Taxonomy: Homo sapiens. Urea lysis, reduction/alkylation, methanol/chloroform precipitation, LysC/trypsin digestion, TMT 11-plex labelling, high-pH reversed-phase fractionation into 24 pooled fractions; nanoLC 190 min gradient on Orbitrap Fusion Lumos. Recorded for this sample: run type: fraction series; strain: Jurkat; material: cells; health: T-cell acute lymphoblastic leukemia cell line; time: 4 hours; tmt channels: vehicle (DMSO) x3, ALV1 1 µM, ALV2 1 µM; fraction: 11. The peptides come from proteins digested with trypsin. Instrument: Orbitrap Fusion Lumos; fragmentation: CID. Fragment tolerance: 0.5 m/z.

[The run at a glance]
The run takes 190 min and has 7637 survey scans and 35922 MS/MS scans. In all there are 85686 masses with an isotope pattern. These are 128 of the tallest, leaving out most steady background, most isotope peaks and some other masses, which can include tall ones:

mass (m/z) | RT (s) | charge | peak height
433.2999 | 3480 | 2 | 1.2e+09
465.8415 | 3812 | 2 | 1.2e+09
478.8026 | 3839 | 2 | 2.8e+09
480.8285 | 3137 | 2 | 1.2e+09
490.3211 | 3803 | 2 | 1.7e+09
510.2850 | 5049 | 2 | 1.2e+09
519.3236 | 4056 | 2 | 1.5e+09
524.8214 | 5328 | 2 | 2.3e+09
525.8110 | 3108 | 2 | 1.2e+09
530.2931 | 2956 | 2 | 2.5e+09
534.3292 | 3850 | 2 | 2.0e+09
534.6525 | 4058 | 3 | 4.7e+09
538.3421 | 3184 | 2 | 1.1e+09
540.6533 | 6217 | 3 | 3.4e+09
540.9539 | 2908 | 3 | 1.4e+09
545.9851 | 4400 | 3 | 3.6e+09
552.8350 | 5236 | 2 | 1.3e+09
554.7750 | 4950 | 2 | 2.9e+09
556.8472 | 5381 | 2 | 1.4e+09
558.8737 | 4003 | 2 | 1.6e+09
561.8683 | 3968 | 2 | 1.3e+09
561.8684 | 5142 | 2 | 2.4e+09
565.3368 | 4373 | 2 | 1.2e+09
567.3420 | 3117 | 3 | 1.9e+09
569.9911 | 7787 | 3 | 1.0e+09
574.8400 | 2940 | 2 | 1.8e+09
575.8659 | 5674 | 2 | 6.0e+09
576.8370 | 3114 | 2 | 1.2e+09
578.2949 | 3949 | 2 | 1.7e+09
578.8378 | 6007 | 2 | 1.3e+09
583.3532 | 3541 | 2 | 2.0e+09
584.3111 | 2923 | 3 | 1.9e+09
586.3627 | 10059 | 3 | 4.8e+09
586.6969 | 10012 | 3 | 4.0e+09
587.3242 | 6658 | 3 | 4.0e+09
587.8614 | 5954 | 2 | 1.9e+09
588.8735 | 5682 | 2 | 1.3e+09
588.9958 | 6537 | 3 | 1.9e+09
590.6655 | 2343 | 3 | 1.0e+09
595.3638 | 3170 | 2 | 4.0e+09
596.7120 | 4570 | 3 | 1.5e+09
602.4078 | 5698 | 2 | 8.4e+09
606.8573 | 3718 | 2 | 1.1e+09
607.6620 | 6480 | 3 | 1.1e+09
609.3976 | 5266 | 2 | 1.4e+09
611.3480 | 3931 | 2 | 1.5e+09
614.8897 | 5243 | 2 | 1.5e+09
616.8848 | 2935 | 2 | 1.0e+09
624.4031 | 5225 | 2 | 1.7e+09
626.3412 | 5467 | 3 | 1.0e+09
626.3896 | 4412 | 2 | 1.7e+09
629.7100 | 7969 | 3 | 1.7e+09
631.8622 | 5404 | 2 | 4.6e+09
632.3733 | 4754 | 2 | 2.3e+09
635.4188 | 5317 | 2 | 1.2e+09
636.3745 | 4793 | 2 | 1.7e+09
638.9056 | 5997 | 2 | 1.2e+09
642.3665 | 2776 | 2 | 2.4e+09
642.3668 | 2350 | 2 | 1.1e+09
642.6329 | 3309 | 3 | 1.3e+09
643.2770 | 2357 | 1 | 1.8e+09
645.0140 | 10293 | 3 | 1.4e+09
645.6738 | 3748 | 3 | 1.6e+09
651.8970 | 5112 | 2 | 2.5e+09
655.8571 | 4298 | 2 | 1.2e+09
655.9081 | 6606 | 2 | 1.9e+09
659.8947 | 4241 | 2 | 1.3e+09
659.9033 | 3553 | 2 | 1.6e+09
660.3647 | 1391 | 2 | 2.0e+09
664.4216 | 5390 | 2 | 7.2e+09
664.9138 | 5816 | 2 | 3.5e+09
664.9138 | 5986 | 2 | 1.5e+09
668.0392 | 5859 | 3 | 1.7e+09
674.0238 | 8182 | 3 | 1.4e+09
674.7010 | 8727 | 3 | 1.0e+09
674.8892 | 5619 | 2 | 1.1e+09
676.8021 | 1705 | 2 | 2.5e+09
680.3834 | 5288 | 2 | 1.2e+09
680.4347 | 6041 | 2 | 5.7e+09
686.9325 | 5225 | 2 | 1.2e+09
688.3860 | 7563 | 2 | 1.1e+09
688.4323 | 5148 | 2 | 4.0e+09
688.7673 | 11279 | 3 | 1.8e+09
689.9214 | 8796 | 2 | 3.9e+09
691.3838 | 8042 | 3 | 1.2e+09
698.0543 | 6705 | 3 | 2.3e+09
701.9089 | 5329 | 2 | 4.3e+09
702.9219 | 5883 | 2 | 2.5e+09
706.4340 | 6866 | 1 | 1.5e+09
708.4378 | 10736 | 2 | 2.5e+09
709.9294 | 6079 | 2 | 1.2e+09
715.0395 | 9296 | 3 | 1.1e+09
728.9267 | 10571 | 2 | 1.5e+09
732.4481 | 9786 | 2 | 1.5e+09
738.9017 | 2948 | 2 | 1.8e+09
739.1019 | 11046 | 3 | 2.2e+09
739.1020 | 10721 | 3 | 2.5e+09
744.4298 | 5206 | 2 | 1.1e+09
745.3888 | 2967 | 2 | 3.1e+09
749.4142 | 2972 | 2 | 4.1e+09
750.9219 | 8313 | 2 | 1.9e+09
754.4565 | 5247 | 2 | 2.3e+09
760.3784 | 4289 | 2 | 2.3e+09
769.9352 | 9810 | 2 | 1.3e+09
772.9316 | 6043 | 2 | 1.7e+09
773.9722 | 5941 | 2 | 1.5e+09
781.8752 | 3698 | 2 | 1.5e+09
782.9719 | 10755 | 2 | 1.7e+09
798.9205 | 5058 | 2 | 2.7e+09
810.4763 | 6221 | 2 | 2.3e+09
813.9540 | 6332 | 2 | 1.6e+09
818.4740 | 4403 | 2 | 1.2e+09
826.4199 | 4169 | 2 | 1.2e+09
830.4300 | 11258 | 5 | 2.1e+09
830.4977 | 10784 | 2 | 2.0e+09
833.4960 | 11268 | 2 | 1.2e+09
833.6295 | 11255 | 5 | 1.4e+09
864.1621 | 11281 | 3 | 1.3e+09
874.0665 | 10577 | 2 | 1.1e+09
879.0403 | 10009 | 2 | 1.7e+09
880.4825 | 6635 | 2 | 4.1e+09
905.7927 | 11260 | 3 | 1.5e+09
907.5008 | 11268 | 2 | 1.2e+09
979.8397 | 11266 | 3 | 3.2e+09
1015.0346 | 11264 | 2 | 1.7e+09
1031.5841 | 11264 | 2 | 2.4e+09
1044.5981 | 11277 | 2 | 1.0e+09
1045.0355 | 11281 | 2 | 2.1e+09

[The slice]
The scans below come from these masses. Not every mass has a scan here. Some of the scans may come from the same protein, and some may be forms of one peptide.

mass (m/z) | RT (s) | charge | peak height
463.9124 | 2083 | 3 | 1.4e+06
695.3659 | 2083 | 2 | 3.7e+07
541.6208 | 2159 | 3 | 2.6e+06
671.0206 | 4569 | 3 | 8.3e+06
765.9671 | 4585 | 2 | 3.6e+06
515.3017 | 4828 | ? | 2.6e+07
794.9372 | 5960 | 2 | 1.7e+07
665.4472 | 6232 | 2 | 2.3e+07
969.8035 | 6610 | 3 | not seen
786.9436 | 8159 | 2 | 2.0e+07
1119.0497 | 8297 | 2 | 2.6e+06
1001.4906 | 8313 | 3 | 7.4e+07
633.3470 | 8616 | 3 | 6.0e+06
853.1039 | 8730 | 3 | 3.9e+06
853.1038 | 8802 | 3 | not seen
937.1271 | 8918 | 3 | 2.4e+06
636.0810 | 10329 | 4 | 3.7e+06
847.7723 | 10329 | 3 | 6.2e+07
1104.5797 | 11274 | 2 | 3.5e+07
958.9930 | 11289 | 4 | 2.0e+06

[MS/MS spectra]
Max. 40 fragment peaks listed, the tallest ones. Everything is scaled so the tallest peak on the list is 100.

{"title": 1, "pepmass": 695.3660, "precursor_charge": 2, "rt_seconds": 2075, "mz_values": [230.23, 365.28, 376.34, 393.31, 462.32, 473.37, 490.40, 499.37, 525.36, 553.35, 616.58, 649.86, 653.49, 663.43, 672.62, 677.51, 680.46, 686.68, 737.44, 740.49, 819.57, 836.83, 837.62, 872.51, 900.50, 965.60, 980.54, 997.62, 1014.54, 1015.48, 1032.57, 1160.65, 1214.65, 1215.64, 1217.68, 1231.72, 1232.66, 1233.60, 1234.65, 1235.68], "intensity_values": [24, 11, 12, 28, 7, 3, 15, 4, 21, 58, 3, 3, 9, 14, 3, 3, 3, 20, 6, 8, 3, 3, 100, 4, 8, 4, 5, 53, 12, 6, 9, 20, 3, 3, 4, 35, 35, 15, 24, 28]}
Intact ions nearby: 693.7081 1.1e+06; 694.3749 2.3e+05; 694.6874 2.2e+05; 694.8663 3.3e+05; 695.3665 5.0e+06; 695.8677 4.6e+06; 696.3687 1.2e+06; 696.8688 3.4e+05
Matched peaks:
| m/z | ion |
|---|---|
| 376.34 | y1 +K[+229.1629] |
| 490.40 | y2 +N |
| 653.49 | y3 +Y |
| 740.49 | y4 +S |
| 837.62 | y5 +P |
| 997.62 | y6 +C[+57.0215] |
| 499.37 | y6++ |
| 393.31 | b1 +[+229.1629]-Y |
| 553.35 | b2 +C[+57.0215] |
| 737.44 | b4 +PS |
| 900.50 | b5 +Y |
| 1014.54 | b6 +N |
| 473.37 | y2-NH3 |
| 819.57 | y5-H2O |
| 980.54 | y6-NH3 |
| 365.28 | a1 |
| 525.36 | a2 |
| 872.51 | a5 |
| 686.68 | precursor-H2O++ |
| 1015.48 | b6 iso1 |
Best match: [+229.1629]-YC[+57.0215]PSYNK[+229.1629] (confidence 99%)

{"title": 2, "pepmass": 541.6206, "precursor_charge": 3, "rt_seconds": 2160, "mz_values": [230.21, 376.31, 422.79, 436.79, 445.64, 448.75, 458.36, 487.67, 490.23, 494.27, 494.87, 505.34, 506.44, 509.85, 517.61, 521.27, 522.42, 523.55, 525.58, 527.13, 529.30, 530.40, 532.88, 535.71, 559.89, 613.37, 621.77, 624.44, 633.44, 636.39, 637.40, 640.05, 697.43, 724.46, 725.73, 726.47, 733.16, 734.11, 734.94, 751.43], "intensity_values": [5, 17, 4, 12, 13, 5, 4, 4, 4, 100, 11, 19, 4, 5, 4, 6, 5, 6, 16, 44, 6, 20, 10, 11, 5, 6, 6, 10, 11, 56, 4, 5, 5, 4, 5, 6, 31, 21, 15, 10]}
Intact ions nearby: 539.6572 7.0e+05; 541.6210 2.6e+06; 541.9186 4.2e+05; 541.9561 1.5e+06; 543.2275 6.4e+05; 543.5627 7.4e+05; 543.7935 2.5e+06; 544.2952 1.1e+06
Matched peaks:
| m/z | ion |
|---|---|
| 376.31 | y1 +K[+229.1629] |
| 505.34 | y2 +E |
| 636.39 | y3 +M |
| 751.43 | y4 +D |
| 640.05 | y8++ |
| 436.79 | b5++ |
| 494.27 | b6++ +D |
| 559.89 | b7++ +M |
| 624.44 | b8++ +E |
| 613.37 | b3-NH3 |
| 535.71 | precursor-H2O+++ |
| 506.44 | y2 iso1 |
| 637.40 | y3 iso1 |
Best match: [+229.1629]-DRELEDMEK[+229.1629] (confidence 99%)

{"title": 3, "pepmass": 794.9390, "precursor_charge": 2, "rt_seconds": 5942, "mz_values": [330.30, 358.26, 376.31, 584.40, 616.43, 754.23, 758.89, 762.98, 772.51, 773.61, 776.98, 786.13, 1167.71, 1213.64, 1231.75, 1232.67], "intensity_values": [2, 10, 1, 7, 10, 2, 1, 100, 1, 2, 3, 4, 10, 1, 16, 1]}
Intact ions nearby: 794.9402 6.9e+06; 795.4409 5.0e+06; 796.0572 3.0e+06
Matched peaks:
| m/z | ion |
|---|---|
| 1231.75 | y11 |
| 616.43 | y11++ |
| 358.26 | b1 +[+229.1629]-Q |
| 1213.64 | y11-H2O |
| 330.30 | a1 |
| 786.13 | precursor-H2O++ |
| 1232.67 | y11 iso1 |
Best match: [+229.1629]-QPPM[+15.9949]FSPLISAR (confidence 60%)

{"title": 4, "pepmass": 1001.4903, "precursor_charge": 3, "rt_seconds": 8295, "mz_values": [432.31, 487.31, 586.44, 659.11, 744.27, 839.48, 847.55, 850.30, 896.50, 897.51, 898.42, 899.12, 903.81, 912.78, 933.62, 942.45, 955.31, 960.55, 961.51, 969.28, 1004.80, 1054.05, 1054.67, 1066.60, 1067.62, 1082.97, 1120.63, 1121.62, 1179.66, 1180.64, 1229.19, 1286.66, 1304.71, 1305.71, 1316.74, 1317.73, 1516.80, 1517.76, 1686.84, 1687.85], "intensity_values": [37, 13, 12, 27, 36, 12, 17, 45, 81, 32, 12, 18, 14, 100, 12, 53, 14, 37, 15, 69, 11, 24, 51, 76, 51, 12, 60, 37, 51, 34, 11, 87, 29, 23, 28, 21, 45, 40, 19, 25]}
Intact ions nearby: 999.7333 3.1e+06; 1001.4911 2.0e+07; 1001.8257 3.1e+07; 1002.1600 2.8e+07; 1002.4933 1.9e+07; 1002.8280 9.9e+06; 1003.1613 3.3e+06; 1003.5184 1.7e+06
Matched peaks:
| m/z | ion |
|---|---|
| 432.31 | y4 |
| 839.48 | y7 +YED |
| 896.50 | y8 +G |
| 1066.60 | y10 +AV |
| 1179.66 | y11 +L |
| 1316.74 | y12 +H |
| 659.11 | y12++ |
| 744.27 | y14++ +GL |
| 850.30 | y16++ +PD |
| 942.45 | y18++ +PS |
| 487.31 | b2 +[+229.1629]-QE |
| 586.44 | b3 +V |
| 847.55 | b5 +TC[+57.0215] |
| 960.55 | b6 +L |
| 1120.63 | b7 +C[+57.0215] |
| 1304.71 | b9 +PS |
| 1516.80 | b11 +PD |
| 1686.84 | b13 +GL |
| 912.78 | b14++ +H |
| 969.28 | b15++ +L |
| 1004.80 | b16++ +A |
| 1054.05 | b17++ +V |
| 1082.97 | b18++ +G |
| 903.81 | b14-H2O++ or b14-NH3++ |
| 897.51 | y8 iso1 |
| 961.51 | b6 iso1 |
| 1067.62 | y10 iso1 |
| 1121.62 | b7 iso1 |
| 1180.64 | y11 iso1 |
| 1305.71 | b9 iso1 |
| 1317.73 | y12 iso1 |
| 1517.76 | b11 iso1 |
Best match: [+229.1629]-QEVTC[+57.0215]LC[+57.0215]PSPDGLHLAVGYEDGSIR (confidence 99%)

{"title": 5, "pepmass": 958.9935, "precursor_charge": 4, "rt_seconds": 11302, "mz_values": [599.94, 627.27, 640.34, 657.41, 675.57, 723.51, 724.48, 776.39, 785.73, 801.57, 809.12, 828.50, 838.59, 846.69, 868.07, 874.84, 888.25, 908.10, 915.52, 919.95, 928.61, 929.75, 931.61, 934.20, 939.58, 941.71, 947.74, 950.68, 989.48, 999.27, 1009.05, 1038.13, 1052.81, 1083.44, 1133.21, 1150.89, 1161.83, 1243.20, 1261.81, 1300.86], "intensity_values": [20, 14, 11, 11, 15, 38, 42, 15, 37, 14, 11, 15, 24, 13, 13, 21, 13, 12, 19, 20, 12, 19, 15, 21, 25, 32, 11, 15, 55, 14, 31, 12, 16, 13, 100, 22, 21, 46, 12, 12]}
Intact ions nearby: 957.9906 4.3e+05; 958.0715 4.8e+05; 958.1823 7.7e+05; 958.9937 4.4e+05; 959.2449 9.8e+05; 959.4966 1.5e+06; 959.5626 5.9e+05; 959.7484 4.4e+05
Matched peaks:
| m/z | ion |
|---|---|
| 723.51 | y4 |
| 838.59 | y5 +D |
| 939.58 | y6 +T |
| 1052.81 | y7 +L |
| 675.57 | y10++ +PEA |
| 785.73 | y12++ +GY |
| 874.84 | b16++ |
| 989.48 | b18++ +QT |
| 1083.44 | b20++ +GM |
Best match: [+229.1629]-GQPFGAAVSTAGEVVFQTGMVGYPEALTDPSYK[+229.1629] (confidence 90%)

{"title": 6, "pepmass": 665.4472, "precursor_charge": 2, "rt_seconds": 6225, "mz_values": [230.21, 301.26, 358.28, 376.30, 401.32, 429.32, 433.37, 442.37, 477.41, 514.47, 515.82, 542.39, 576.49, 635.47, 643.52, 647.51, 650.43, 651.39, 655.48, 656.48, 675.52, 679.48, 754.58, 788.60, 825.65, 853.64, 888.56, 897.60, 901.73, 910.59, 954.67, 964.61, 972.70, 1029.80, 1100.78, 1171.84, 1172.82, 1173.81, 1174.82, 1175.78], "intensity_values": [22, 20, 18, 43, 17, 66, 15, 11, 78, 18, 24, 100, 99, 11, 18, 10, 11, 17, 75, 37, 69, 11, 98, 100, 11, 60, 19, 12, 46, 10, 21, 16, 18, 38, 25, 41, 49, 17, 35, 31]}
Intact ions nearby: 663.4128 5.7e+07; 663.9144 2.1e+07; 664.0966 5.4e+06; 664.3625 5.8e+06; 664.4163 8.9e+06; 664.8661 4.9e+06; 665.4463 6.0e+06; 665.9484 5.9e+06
Matched peaks:
| m/z | ion |
|---|---|
| 376.30 | y1 +K[+229.1629] |
| 477.41 | y2 +T |
| 576.49 | y3 +V |
| 675.52 | y4 +V |
| 788.60 | y5 +L |
| 901.73 | y6 +I |
| 972.70 | y7 +A |
| 1029.80 | y8 +G |
| 301.26 | b1 +[+229.1629]-A |
| 358.28 | b2 +G |
| 429.32 | b3 +A |
| 542.39 | b4 +I |
| 655.48 | b5 +L |
| 754.58 | b6 +V |
| 853.64 | b7 +V |
| 954.67 | b8 +T |
| 442.37 | y6-H2O++ |
| 401.32 | a3 |
| 825.65 | a7 |
Best match: [+229.1629]-AGAILVVTK[+229.1629] (confidence 99%)

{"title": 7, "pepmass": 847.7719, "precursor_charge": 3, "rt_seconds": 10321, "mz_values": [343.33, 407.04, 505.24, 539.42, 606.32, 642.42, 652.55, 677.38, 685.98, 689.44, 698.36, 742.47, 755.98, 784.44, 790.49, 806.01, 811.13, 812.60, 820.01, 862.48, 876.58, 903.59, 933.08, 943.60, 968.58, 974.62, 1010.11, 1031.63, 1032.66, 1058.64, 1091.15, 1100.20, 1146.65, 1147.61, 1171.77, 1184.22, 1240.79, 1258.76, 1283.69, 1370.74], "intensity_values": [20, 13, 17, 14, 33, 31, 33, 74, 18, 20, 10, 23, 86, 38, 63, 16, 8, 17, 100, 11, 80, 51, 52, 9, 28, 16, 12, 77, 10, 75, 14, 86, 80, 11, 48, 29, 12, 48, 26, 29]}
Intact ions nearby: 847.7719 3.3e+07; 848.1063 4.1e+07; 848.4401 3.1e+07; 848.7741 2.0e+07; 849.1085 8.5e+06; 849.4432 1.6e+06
Matched peaks:
| m/z | ion |
|---|---|
| 505.24 | y5 |
| 606.32 | y6 +T |
| 677.38 | y7 +A |
| 790.49 | y8 +I |
| 903.59 | y9 +L |
| 974.62 | y10 +A |
| 1031.63 | y11 +G |
| 1146.65 | y12 +D |
| 1283.69 | y13 +H |
| 642.42 | y13++ |
| 1370.74 | y14 +S |
| 685.98 | y14++ |
| 742.47 | y15++ +I |
| 1100.20 | y21++ |
| 343.33 | b1 +[+229.1629]-L |
| 539.42 | b3 +PV |
| 652.55 | b4 +I |
| 812.60 | b5 +C[+57.0215] |
| 407.04 | b5++ |
| 943.60 | b6 +M |
| 1058.64 | b7 +D |
| 1171.77 | b8 +I |
| 1258.76 | b9 +S |
| 698.36 | b10++ +H |
| 755.98 | b11++ +D |
| 784.44 | b12++ +G |
| 820.01 | b13++ +A |
| 876.58 | b14++ +L |
| 933.08 | b15++ +I |
| 968.58 | b16++ +A |
| 1184.22 | b21++ |
| 1240.79 | b9-H2O |
| 811.13 | b13-H2O++ |
| 1010.11 | b17-H2O++ |
| 1091.15 | b19++ or y21-H2O++ |
| 1032.66 | y11 iso1 |
| 1147.61 | y12 iso1 |
Best match: [+229.1629]-LPVIC[+57.0215]MDISHDGALIATGSADR (confidence 99%)

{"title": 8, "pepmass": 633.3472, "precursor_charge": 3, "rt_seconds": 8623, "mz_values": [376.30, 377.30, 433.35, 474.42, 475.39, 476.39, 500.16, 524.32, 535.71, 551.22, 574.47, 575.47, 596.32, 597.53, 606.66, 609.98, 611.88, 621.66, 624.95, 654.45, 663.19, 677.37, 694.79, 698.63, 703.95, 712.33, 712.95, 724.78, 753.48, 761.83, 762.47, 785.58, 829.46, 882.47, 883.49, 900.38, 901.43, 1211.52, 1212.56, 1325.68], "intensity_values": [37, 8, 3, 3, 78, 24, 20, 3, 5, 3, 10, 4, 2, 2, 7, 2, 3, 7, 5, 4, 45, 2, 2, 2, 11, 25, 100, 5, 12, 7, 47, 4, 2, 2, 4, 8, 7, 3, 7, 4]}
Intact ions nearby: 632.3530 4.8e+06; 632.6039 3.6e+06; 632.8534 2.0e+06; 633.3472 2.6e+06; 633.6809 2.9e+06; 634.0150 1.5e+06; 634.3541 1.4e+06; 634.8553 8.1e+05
Matched peaks:
| m/z | ion |
|---|---|
| 376.30 | y1 +K[+229.1629] |
| 475.39 | y2 +V |
| 574.47 | y3 +V |
| 500.16 | y7++ |
| 829.46 | b7 |
| 900.38 | b8 +A |
| 1211.52 | b11 +PVD |
| 663.19 | b12++ +L |
| 712.33 | b13++ +V |
| 761.83 | b14++ +V |
| 882.47 | b8-H2O |
| 377.30 | y1 iso1 |
| 476.39 | y2 iso1 |
| 575.47 | y3 iso1 |
Best match: NNTPEC[+57.0215]LAPVDLVVK[+229.1629] (confidence 99%)

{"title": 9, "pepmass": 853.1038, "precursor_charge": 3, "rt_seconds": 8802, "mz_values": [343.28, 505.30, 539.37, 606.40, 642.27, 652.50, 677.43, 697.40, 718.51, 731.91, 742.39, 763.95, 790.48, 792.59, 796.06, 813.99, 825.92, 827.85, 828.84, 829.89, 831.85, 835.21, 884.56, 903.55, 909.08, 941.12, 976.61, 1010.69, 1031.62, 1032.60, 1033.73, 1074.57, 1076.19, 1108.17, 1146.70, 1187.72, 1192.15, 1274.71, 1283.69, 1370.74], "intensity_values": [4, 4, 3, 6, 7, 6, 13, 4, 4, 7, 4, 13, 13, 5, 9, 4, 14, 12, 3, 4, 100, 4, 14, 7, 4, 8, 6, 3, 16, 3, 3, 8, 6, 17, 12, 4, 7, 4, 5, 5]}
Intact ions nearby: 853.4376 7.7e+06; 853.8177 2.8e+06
Compared with scan 7, the neutral mass is about 16.00 Da heavier. Shared peaks include that scan's y8, y9, y11, y12, y13, y13++, y14 and y15++. Shifted by that mass, divided by the ion's charge: that scan's b7 to 1074.57, b8 to 1187.72, b9 to 1274.71, b11++ to 763.95, b12++ to 792.59.
Matched peaks:
| m/z | ion |
|---|---|
| 505.30 | y5 |
| 606.40 | y6 +T |
| 677.43 | y7 +A |
| 790.48 | y8 +I |
| 903.55 | y9 +L |
| 1031.62 | y11 +GA |
| 1146.70 | y12 +D |
| 1283.69 | y13 +H |
| 642.27 | y13++ |
| 1370.74 | y14 +S |
| 742.39 | y15++ +I |
| 1108.17 | y21++ |
| 539.37 | b3 +[+229.1629]-LPV |
| 652.50 | b4 +I |
| 1074.57 | b7 +C[+57.0215]M[+15.9949]D |
| 1187.72 | b8 +I |
| 1274.71 | b9 +S |
| 763.95 | b11++ +HD |
| 792.59 | b12++ +G |
| 827.85 | b13++ +A |
| 884.56 | b14++ +L |
| 941.12 | b15++ +I |
| 976.61 | b16++ +A |
| 1192.15 | b21++ |
| 1032.60 | y11 iso1 |
Best match: [+229.1629]-LPVIC[+57.0215]M[+15.9949]DISHDGALIATGSADR (confidence 99%)

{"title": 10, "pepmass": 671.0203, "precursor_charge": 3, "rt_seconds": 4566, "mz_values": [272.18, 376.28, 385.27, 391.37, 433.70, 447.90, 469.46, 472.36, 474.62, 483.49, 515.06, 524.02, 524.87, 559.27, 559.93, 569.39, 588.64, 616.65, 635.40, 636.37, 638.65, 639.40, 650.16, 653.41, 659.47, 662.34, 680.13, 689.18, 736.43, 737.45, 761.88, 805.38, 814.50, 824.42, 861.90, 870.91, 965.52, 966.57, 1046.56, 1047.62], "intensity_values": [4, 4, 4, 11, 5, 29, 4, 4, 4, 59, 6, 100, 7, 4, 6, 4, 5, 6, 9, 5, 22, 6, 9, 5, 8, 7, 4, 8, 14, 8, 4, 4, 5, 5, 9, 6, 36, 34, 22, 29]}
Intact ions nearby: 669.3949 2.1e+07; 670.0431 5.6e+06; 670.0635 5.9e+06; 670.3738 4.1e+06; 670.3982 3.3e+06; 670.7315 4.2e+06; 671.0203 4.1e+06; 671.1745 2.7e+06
Matched peaks:
| m/z | ion |
|---|---|
| 272.18 | y2 +PR |
| 385.27 | y3 +L |
| 472.36 | y4 +S |
| 635.40 | y5 +Y |
| 736.43 | y6 +T |
| 1046.56 | y9 +PNV |
| 524.02 | y9++ |
| 559.27 | y10++ +A |
| 569.39 | b3 +[+229.1629]-HDS |
| 391.37 | b5++ +PD |
| 447.90 | b6++ +L |
| 965.52 | b7 +A |
| 483.49 | b7++ |
| 638.65 | b10++ +PNV |
| 689.18 | b11++ +T |
| 861.90 | b14-H2O++ or b14-NH3++ |
| 737.45 | y6 iso1 |
Best match: [+229.1629]-HDSPDLAPNVTYSLPR (confidence 99%)

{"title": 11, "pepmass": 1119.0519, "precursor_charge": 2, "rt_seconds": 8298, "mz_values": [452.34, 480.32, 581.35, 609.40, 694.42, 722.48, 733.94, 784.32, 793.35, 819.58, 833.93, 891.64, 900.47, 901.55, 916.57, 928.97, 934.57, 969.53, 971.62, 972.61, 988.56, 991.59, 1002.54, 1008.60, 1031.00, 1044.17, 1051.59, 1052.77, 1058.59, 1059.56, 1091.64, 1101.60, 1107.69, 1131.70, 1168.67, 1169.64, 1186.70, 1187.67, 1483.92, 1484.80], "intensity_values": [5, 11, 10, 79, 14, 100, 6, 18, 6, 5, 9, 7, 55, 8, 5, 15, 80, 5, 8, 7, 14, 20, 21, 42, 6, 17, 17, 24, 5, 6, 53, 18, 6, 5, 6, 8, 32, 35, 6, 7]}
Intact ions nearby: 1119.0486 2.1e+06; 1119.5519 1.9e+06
Matched peaks:
| m/z | ion |
|---|---|
| 1051.59 | y10 |
| 900.47 | b6 |
| 971.62 | b7 +A |
| 1058.59 | b8 +S |
| 1186.70 | b9 +Q |
| 1483.92 | b12 +PSL |
| 1052.77 | b18++ |
| 1168.67 | b9-H2O |
| 1169.64 | b9-NH3 |
| 901.55 | b6 iso1 |
Best match: [+229.1629]-VGETFHASQPSLTVDGFTD (confidence 85%)

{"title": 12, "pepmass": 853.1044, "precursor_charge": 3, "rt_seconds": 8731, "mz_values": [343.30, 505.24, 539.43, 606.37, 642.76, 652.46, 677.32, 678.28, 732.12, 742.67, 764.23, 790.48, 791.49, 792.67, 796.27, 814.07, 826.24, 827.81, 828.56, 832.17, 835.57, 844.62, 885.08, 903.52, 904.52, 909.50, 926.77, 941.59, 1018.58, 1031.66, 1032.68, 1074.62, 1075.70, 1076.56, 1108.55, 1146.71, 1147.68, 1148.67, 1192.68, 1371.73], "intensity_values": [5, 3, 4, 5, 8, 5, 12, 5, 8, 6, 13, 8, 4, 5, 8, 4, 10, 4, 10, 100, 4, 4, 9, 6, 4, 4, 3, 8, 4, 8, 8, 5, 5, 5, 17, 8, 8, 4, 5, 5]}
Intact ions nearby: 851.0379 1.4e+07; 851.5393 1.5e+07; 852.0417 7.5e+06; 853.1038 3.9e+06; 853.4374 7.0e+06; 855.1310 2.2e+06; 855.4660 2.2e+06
Same precursor as scan 9. Recurring here: scan 9's y5, y6, y7, y8, y9, y11, y12 and y15++.
Matched peaks:
| m/z | ion |
|---|---|
| 505.24 | y5 |
| 606.37 | y6 +T |
| 677.32 | y7 +A |
| 790.48 | y8 +I |
| 903.52 | y9 +L |
| 1031.66 | y11 +GA |
| 1146.71 | y12 +D |
| 742.67 | y15++ +ISH |
| 343.30 | b1 +[+229.1629]-L |
| 539.43 | b3 +PV |
| 652.46 | b4 +I |
| 1074.62 | b7 +C[+57.0215]M[+15.9949]D |
| 764.23 | b11++ |
| 792.67 | b12++ +G |
| 678.28 | y7 iso1 |
| 791.49 | y8 iso1 |
| 904.52 | y9 iso1 |
Best match: [+229.1629]-LPVIC[+57.0215]M[+15.9949]DISHDGALIATGSADR (confidence 99%)

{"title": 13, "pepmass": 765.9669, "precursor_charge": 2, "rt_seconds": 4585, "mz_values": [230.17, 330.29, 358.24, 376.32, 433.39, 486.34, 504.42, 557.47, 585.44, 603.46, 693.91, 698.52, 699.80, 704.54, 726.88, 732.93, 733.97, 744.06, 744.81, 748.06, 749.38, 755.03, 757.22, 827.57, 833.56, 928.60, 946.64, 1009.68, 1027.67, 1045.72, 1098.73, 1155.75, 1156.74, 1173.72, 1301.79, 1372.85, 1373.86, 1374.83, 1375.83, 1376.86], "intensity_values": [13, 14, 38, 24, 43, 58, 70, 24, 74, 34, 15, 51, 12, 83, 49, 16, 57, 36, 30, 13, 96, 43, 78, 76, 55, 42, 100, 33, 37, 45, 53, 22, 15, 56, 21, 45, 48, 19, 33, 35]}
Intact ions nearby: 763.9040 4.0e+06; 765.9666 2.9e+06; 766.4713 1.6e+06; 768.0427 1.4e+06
Matched peaks:
| m/z | ion |
|---|---|
| 376.32 | y1 +K[+229.1629] |
| 433.39 | y2 +G |
| 504.42 | y3 +A |
| 603.46 | y4 +V |
| 704.54 | y5 +T |
| 833.56 | y6 +E |
| 946.64 | y7 +L |
| 1045.72 | y8 +V |
| 1173.72 | y9 +Q |
| 358.24 | b1 +[+229.1629]-Q |
| 486.34 | b2 +Q |
| 585.44 | b3 +V |
| 698.52 | b4 +L |
| 827.57 | b5 +E |
| 928.60 | b6 +T |
| 1027.67 | b7 +V |
| 1098.73 | b8 +A |
| 1155.75 | b9 +G |
| 1009.68 | b7-H2O |
| 330.29 | a1 |
| 557.47 | a3 |
| 757.22 | precursor-H2O++ |
Best match: [+229.1629]-QQVLETVAGK[+229.1629] (confidence 99%)

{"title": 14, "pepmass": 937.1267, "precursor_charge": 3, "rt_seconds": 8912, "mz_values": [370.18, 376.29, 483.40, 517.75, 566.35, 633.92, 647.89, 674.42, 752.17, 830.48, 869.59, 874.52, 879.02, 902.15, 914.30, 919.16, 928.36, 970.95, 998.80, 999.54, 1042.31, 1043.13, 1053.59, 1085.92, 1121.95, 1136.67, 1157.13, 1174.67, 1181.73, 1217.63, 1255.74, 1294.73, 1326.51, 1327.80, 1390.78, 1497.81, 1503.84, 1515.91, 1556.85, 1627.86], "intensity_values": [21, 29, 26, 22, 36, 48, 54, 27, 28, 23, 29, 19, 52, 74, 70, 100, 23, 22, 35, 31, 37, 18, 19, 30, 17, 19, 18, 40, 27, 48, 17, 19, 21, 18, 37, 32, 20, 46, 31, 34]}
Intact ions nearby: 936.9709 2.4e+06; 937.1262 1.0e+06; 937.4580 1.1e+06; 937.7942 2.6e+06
Matched peaks: no ion series assigned
Best match: no reliable match

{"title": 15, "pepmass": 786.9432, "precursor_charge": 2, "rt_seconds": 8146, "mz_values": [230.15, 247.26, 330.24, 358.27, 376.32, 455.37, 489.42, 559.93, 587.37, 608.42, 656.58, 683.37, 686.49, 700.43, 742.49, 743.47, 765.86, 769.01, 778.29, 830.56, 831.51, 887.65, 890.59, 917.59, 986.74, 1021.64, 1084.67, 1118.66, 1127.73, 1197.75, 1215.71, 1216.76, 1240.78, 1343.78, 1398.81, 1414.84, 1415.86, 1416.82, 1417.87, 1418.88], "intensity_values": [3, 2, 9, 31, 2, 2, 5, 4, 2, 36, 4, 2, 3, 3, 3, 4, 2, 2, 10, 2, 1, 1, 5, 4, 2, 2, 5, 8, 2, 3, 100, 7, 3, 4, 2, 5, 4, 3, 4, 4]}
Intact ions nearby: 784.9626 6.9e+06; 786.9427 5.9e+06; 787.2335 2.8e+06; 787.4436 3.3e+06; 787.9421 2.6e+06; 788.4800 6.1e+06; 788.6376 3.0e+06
Matched peaks:
| m/z | ion |
|---|---|
| 656.58 | y6 |
| 743.47 | y7 +S |
| 890.59 | y8 +F |
| 1021.64 | y9 +M |
| 1118.66 | y10 +P |
| 559.93 | y10++ |
| 1215.71 | y11 +P |
| 608.42 | y11++ |
| 358.27 | b1 +[+229.1629]-Q |
| 455.37 | b2 +P |
| 683.37 | b4 +PM |
| 830.56 | b5 +F |
| 917.59 | b6 +S |
| 1127.73 | b8 +PL |
| 1240.78 | b9 +I |
| 1398.81 | b11 +SA |
| 1197.75 | y11-H2O |
| 330.24 | a1 |
| 778.29 | precursor-H2O++ |
| 1216.76 | y11 iso1 |
Best match: [+229.1629]-QPPMFSPLISAR (confidence 99%)

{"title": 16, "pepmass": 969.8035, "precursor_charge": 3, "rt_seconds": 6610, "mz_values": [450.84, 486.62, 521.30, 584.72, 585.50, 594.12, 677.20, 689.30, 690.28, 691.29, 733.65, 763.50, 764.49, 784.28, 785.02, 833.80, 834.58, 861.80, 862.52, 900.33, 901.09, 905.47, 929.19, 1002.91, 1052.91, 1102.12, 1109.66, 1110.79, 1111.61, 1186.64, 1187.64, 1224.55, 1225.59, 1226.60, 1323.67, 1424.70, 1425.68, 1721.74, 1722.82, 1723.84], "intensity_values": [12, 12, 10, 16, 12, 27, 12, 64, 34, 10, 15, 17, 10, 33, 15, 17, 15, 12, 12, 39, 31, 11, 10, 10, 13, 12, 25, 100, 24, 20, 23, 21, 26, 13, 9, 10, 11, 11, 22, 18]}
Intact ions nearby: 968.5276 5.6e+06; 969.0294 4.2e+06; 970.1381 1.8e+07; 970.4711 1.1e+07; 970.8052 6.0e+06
Against scan 11, this peptide measures about 670.30 Da heavier. Recurring here: scan 11's b9 and b18++. Moved by the same mass: that scan's y10 to 1721.74 (y16 here).
Matched peaks:
| m/z | ion |
|---|---|
| 689.30 | y6 |
| 905.47 | y8 +TD |
| 1109.66 | y10 +GF |
| 1224.55 | y11 +D |
| 1323.67 | y12 +V |
| 1424.70 | y13 +T |
| 1721.74 | y16 +PSL |
| 861.80 | y16++ |
| 763.50 | b5 |
| 450.84 | b6++ +H |
| 486.62 | b7++ +A |
| 1186.64 | b9 +SQ |
| 594.12 | b9++ |
| 1052.91 | b18++ |
| 733.65 | b12-H2O++ |
| 784.28 | b13-H2O++ |
| 900.33 | b15++ or b6 |
| 690.28 | y6 iso1 |
| 764.49 | b5 iso1 |
| 1425.68 | y13 iso1 |
Best match: [+229.1629]-VGETFHASQPSLTVDGFTDPSNSER (confidence 90%)

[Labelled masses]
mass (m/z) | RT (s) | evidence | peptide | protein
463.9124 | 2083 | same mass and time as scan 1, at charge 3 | [+229.1629]-YC[+57.0215]PSYNK[+229.1629] | HMCES
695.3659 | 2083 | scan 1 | [+229.1629]-YC[+57.0215]PSYNK[+229.1629] | HMCES
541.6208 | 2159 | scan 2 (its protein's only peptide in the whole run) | [+229.1629]-DRELEDMEK[+229.1629] | CEP290 (rests on one peptide)
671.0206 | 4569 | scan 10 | [+229.1629]-HDSPDLAPNVTYSLPR | BUD13
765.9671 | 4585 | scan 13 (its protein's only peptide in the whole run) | [+229.1629]-QQVLETVAGK[+229.1629] | FLT1 (rests on one peptide)
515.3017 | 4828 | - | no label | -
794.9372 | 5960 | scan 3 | [+229.1629]-QPPM[+15.9949]FSPLISAR (uncertain) | ITSN2, if the peptide is right
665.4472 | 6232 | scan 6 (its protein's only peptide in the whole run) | [+229.1629]-AGAILVVTK[+229.1629] | MON1B (rests on one peptide)
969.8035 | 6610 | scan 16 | [+229.1629]-VGETFHASQPSLTVDGFTDPSNSER | SMAD2
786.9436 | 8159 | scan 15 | [+229.1629]-QPPMFSPLISAR | ITSN2
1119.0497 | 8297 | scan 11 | [+229.1629]-VGETFHASQPSLTVDGFTD | SMAD2
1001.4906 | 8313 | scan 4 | [+229.1629]-QEVTC[+57.0215]LC[+57.0215]PSPDGLHLAVGYEDGSIR | WDR3
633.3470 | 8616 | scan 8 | NNTPEC[+57.0215]LAPVDLVVK[+229.1629] | HMCES
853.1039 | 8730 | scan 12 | [+229.1629]-LPVIC[+57.0215]M[+15.9949]DISHDGALIATGSADR | WDR3
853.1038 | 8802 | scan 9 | [+229.1629]-LPVIC[+57.0215]M[+15.9949]DISHDGALIATGSADR | WDR3
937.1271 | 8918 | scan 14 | no label | -
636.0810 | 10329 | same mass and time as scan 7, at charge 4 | [+229.1629]-LPVIC[+57.0215]MDISHDGALIATGSADR | WDR3
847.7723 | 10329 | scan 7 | [+229.1629]-LPVIC[+57.0215]MDISHDGALIATGSADR | WDR3
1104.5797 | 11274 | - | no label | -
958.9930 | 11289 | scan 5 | [+229.1629]-GQPFGAAVSTAGEVVFQTGMVGYPEALTDPSYK[+229.1629] | CAD

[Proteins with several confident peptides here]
- Scans 1 and 8: 2 peptides of Abasic site processing protein HMCES (HMCES, Q96FZ2). These scans cover residues 38-44 and 261-275 of its 354 residues.
- Scans 4, 7, 9 and 12: 2 peptides of WD repeat-containing protein 3 (WDR3, Q9UNX4). These scans cover residues 66-90 and 592-613 of its 943 residues.
- Scans 11 and 16: 2 peptides of Mothers against decapentaplegic homolog 2 (SMAD2, Q15796). These scans cover residues 286-310 of its 467 residues.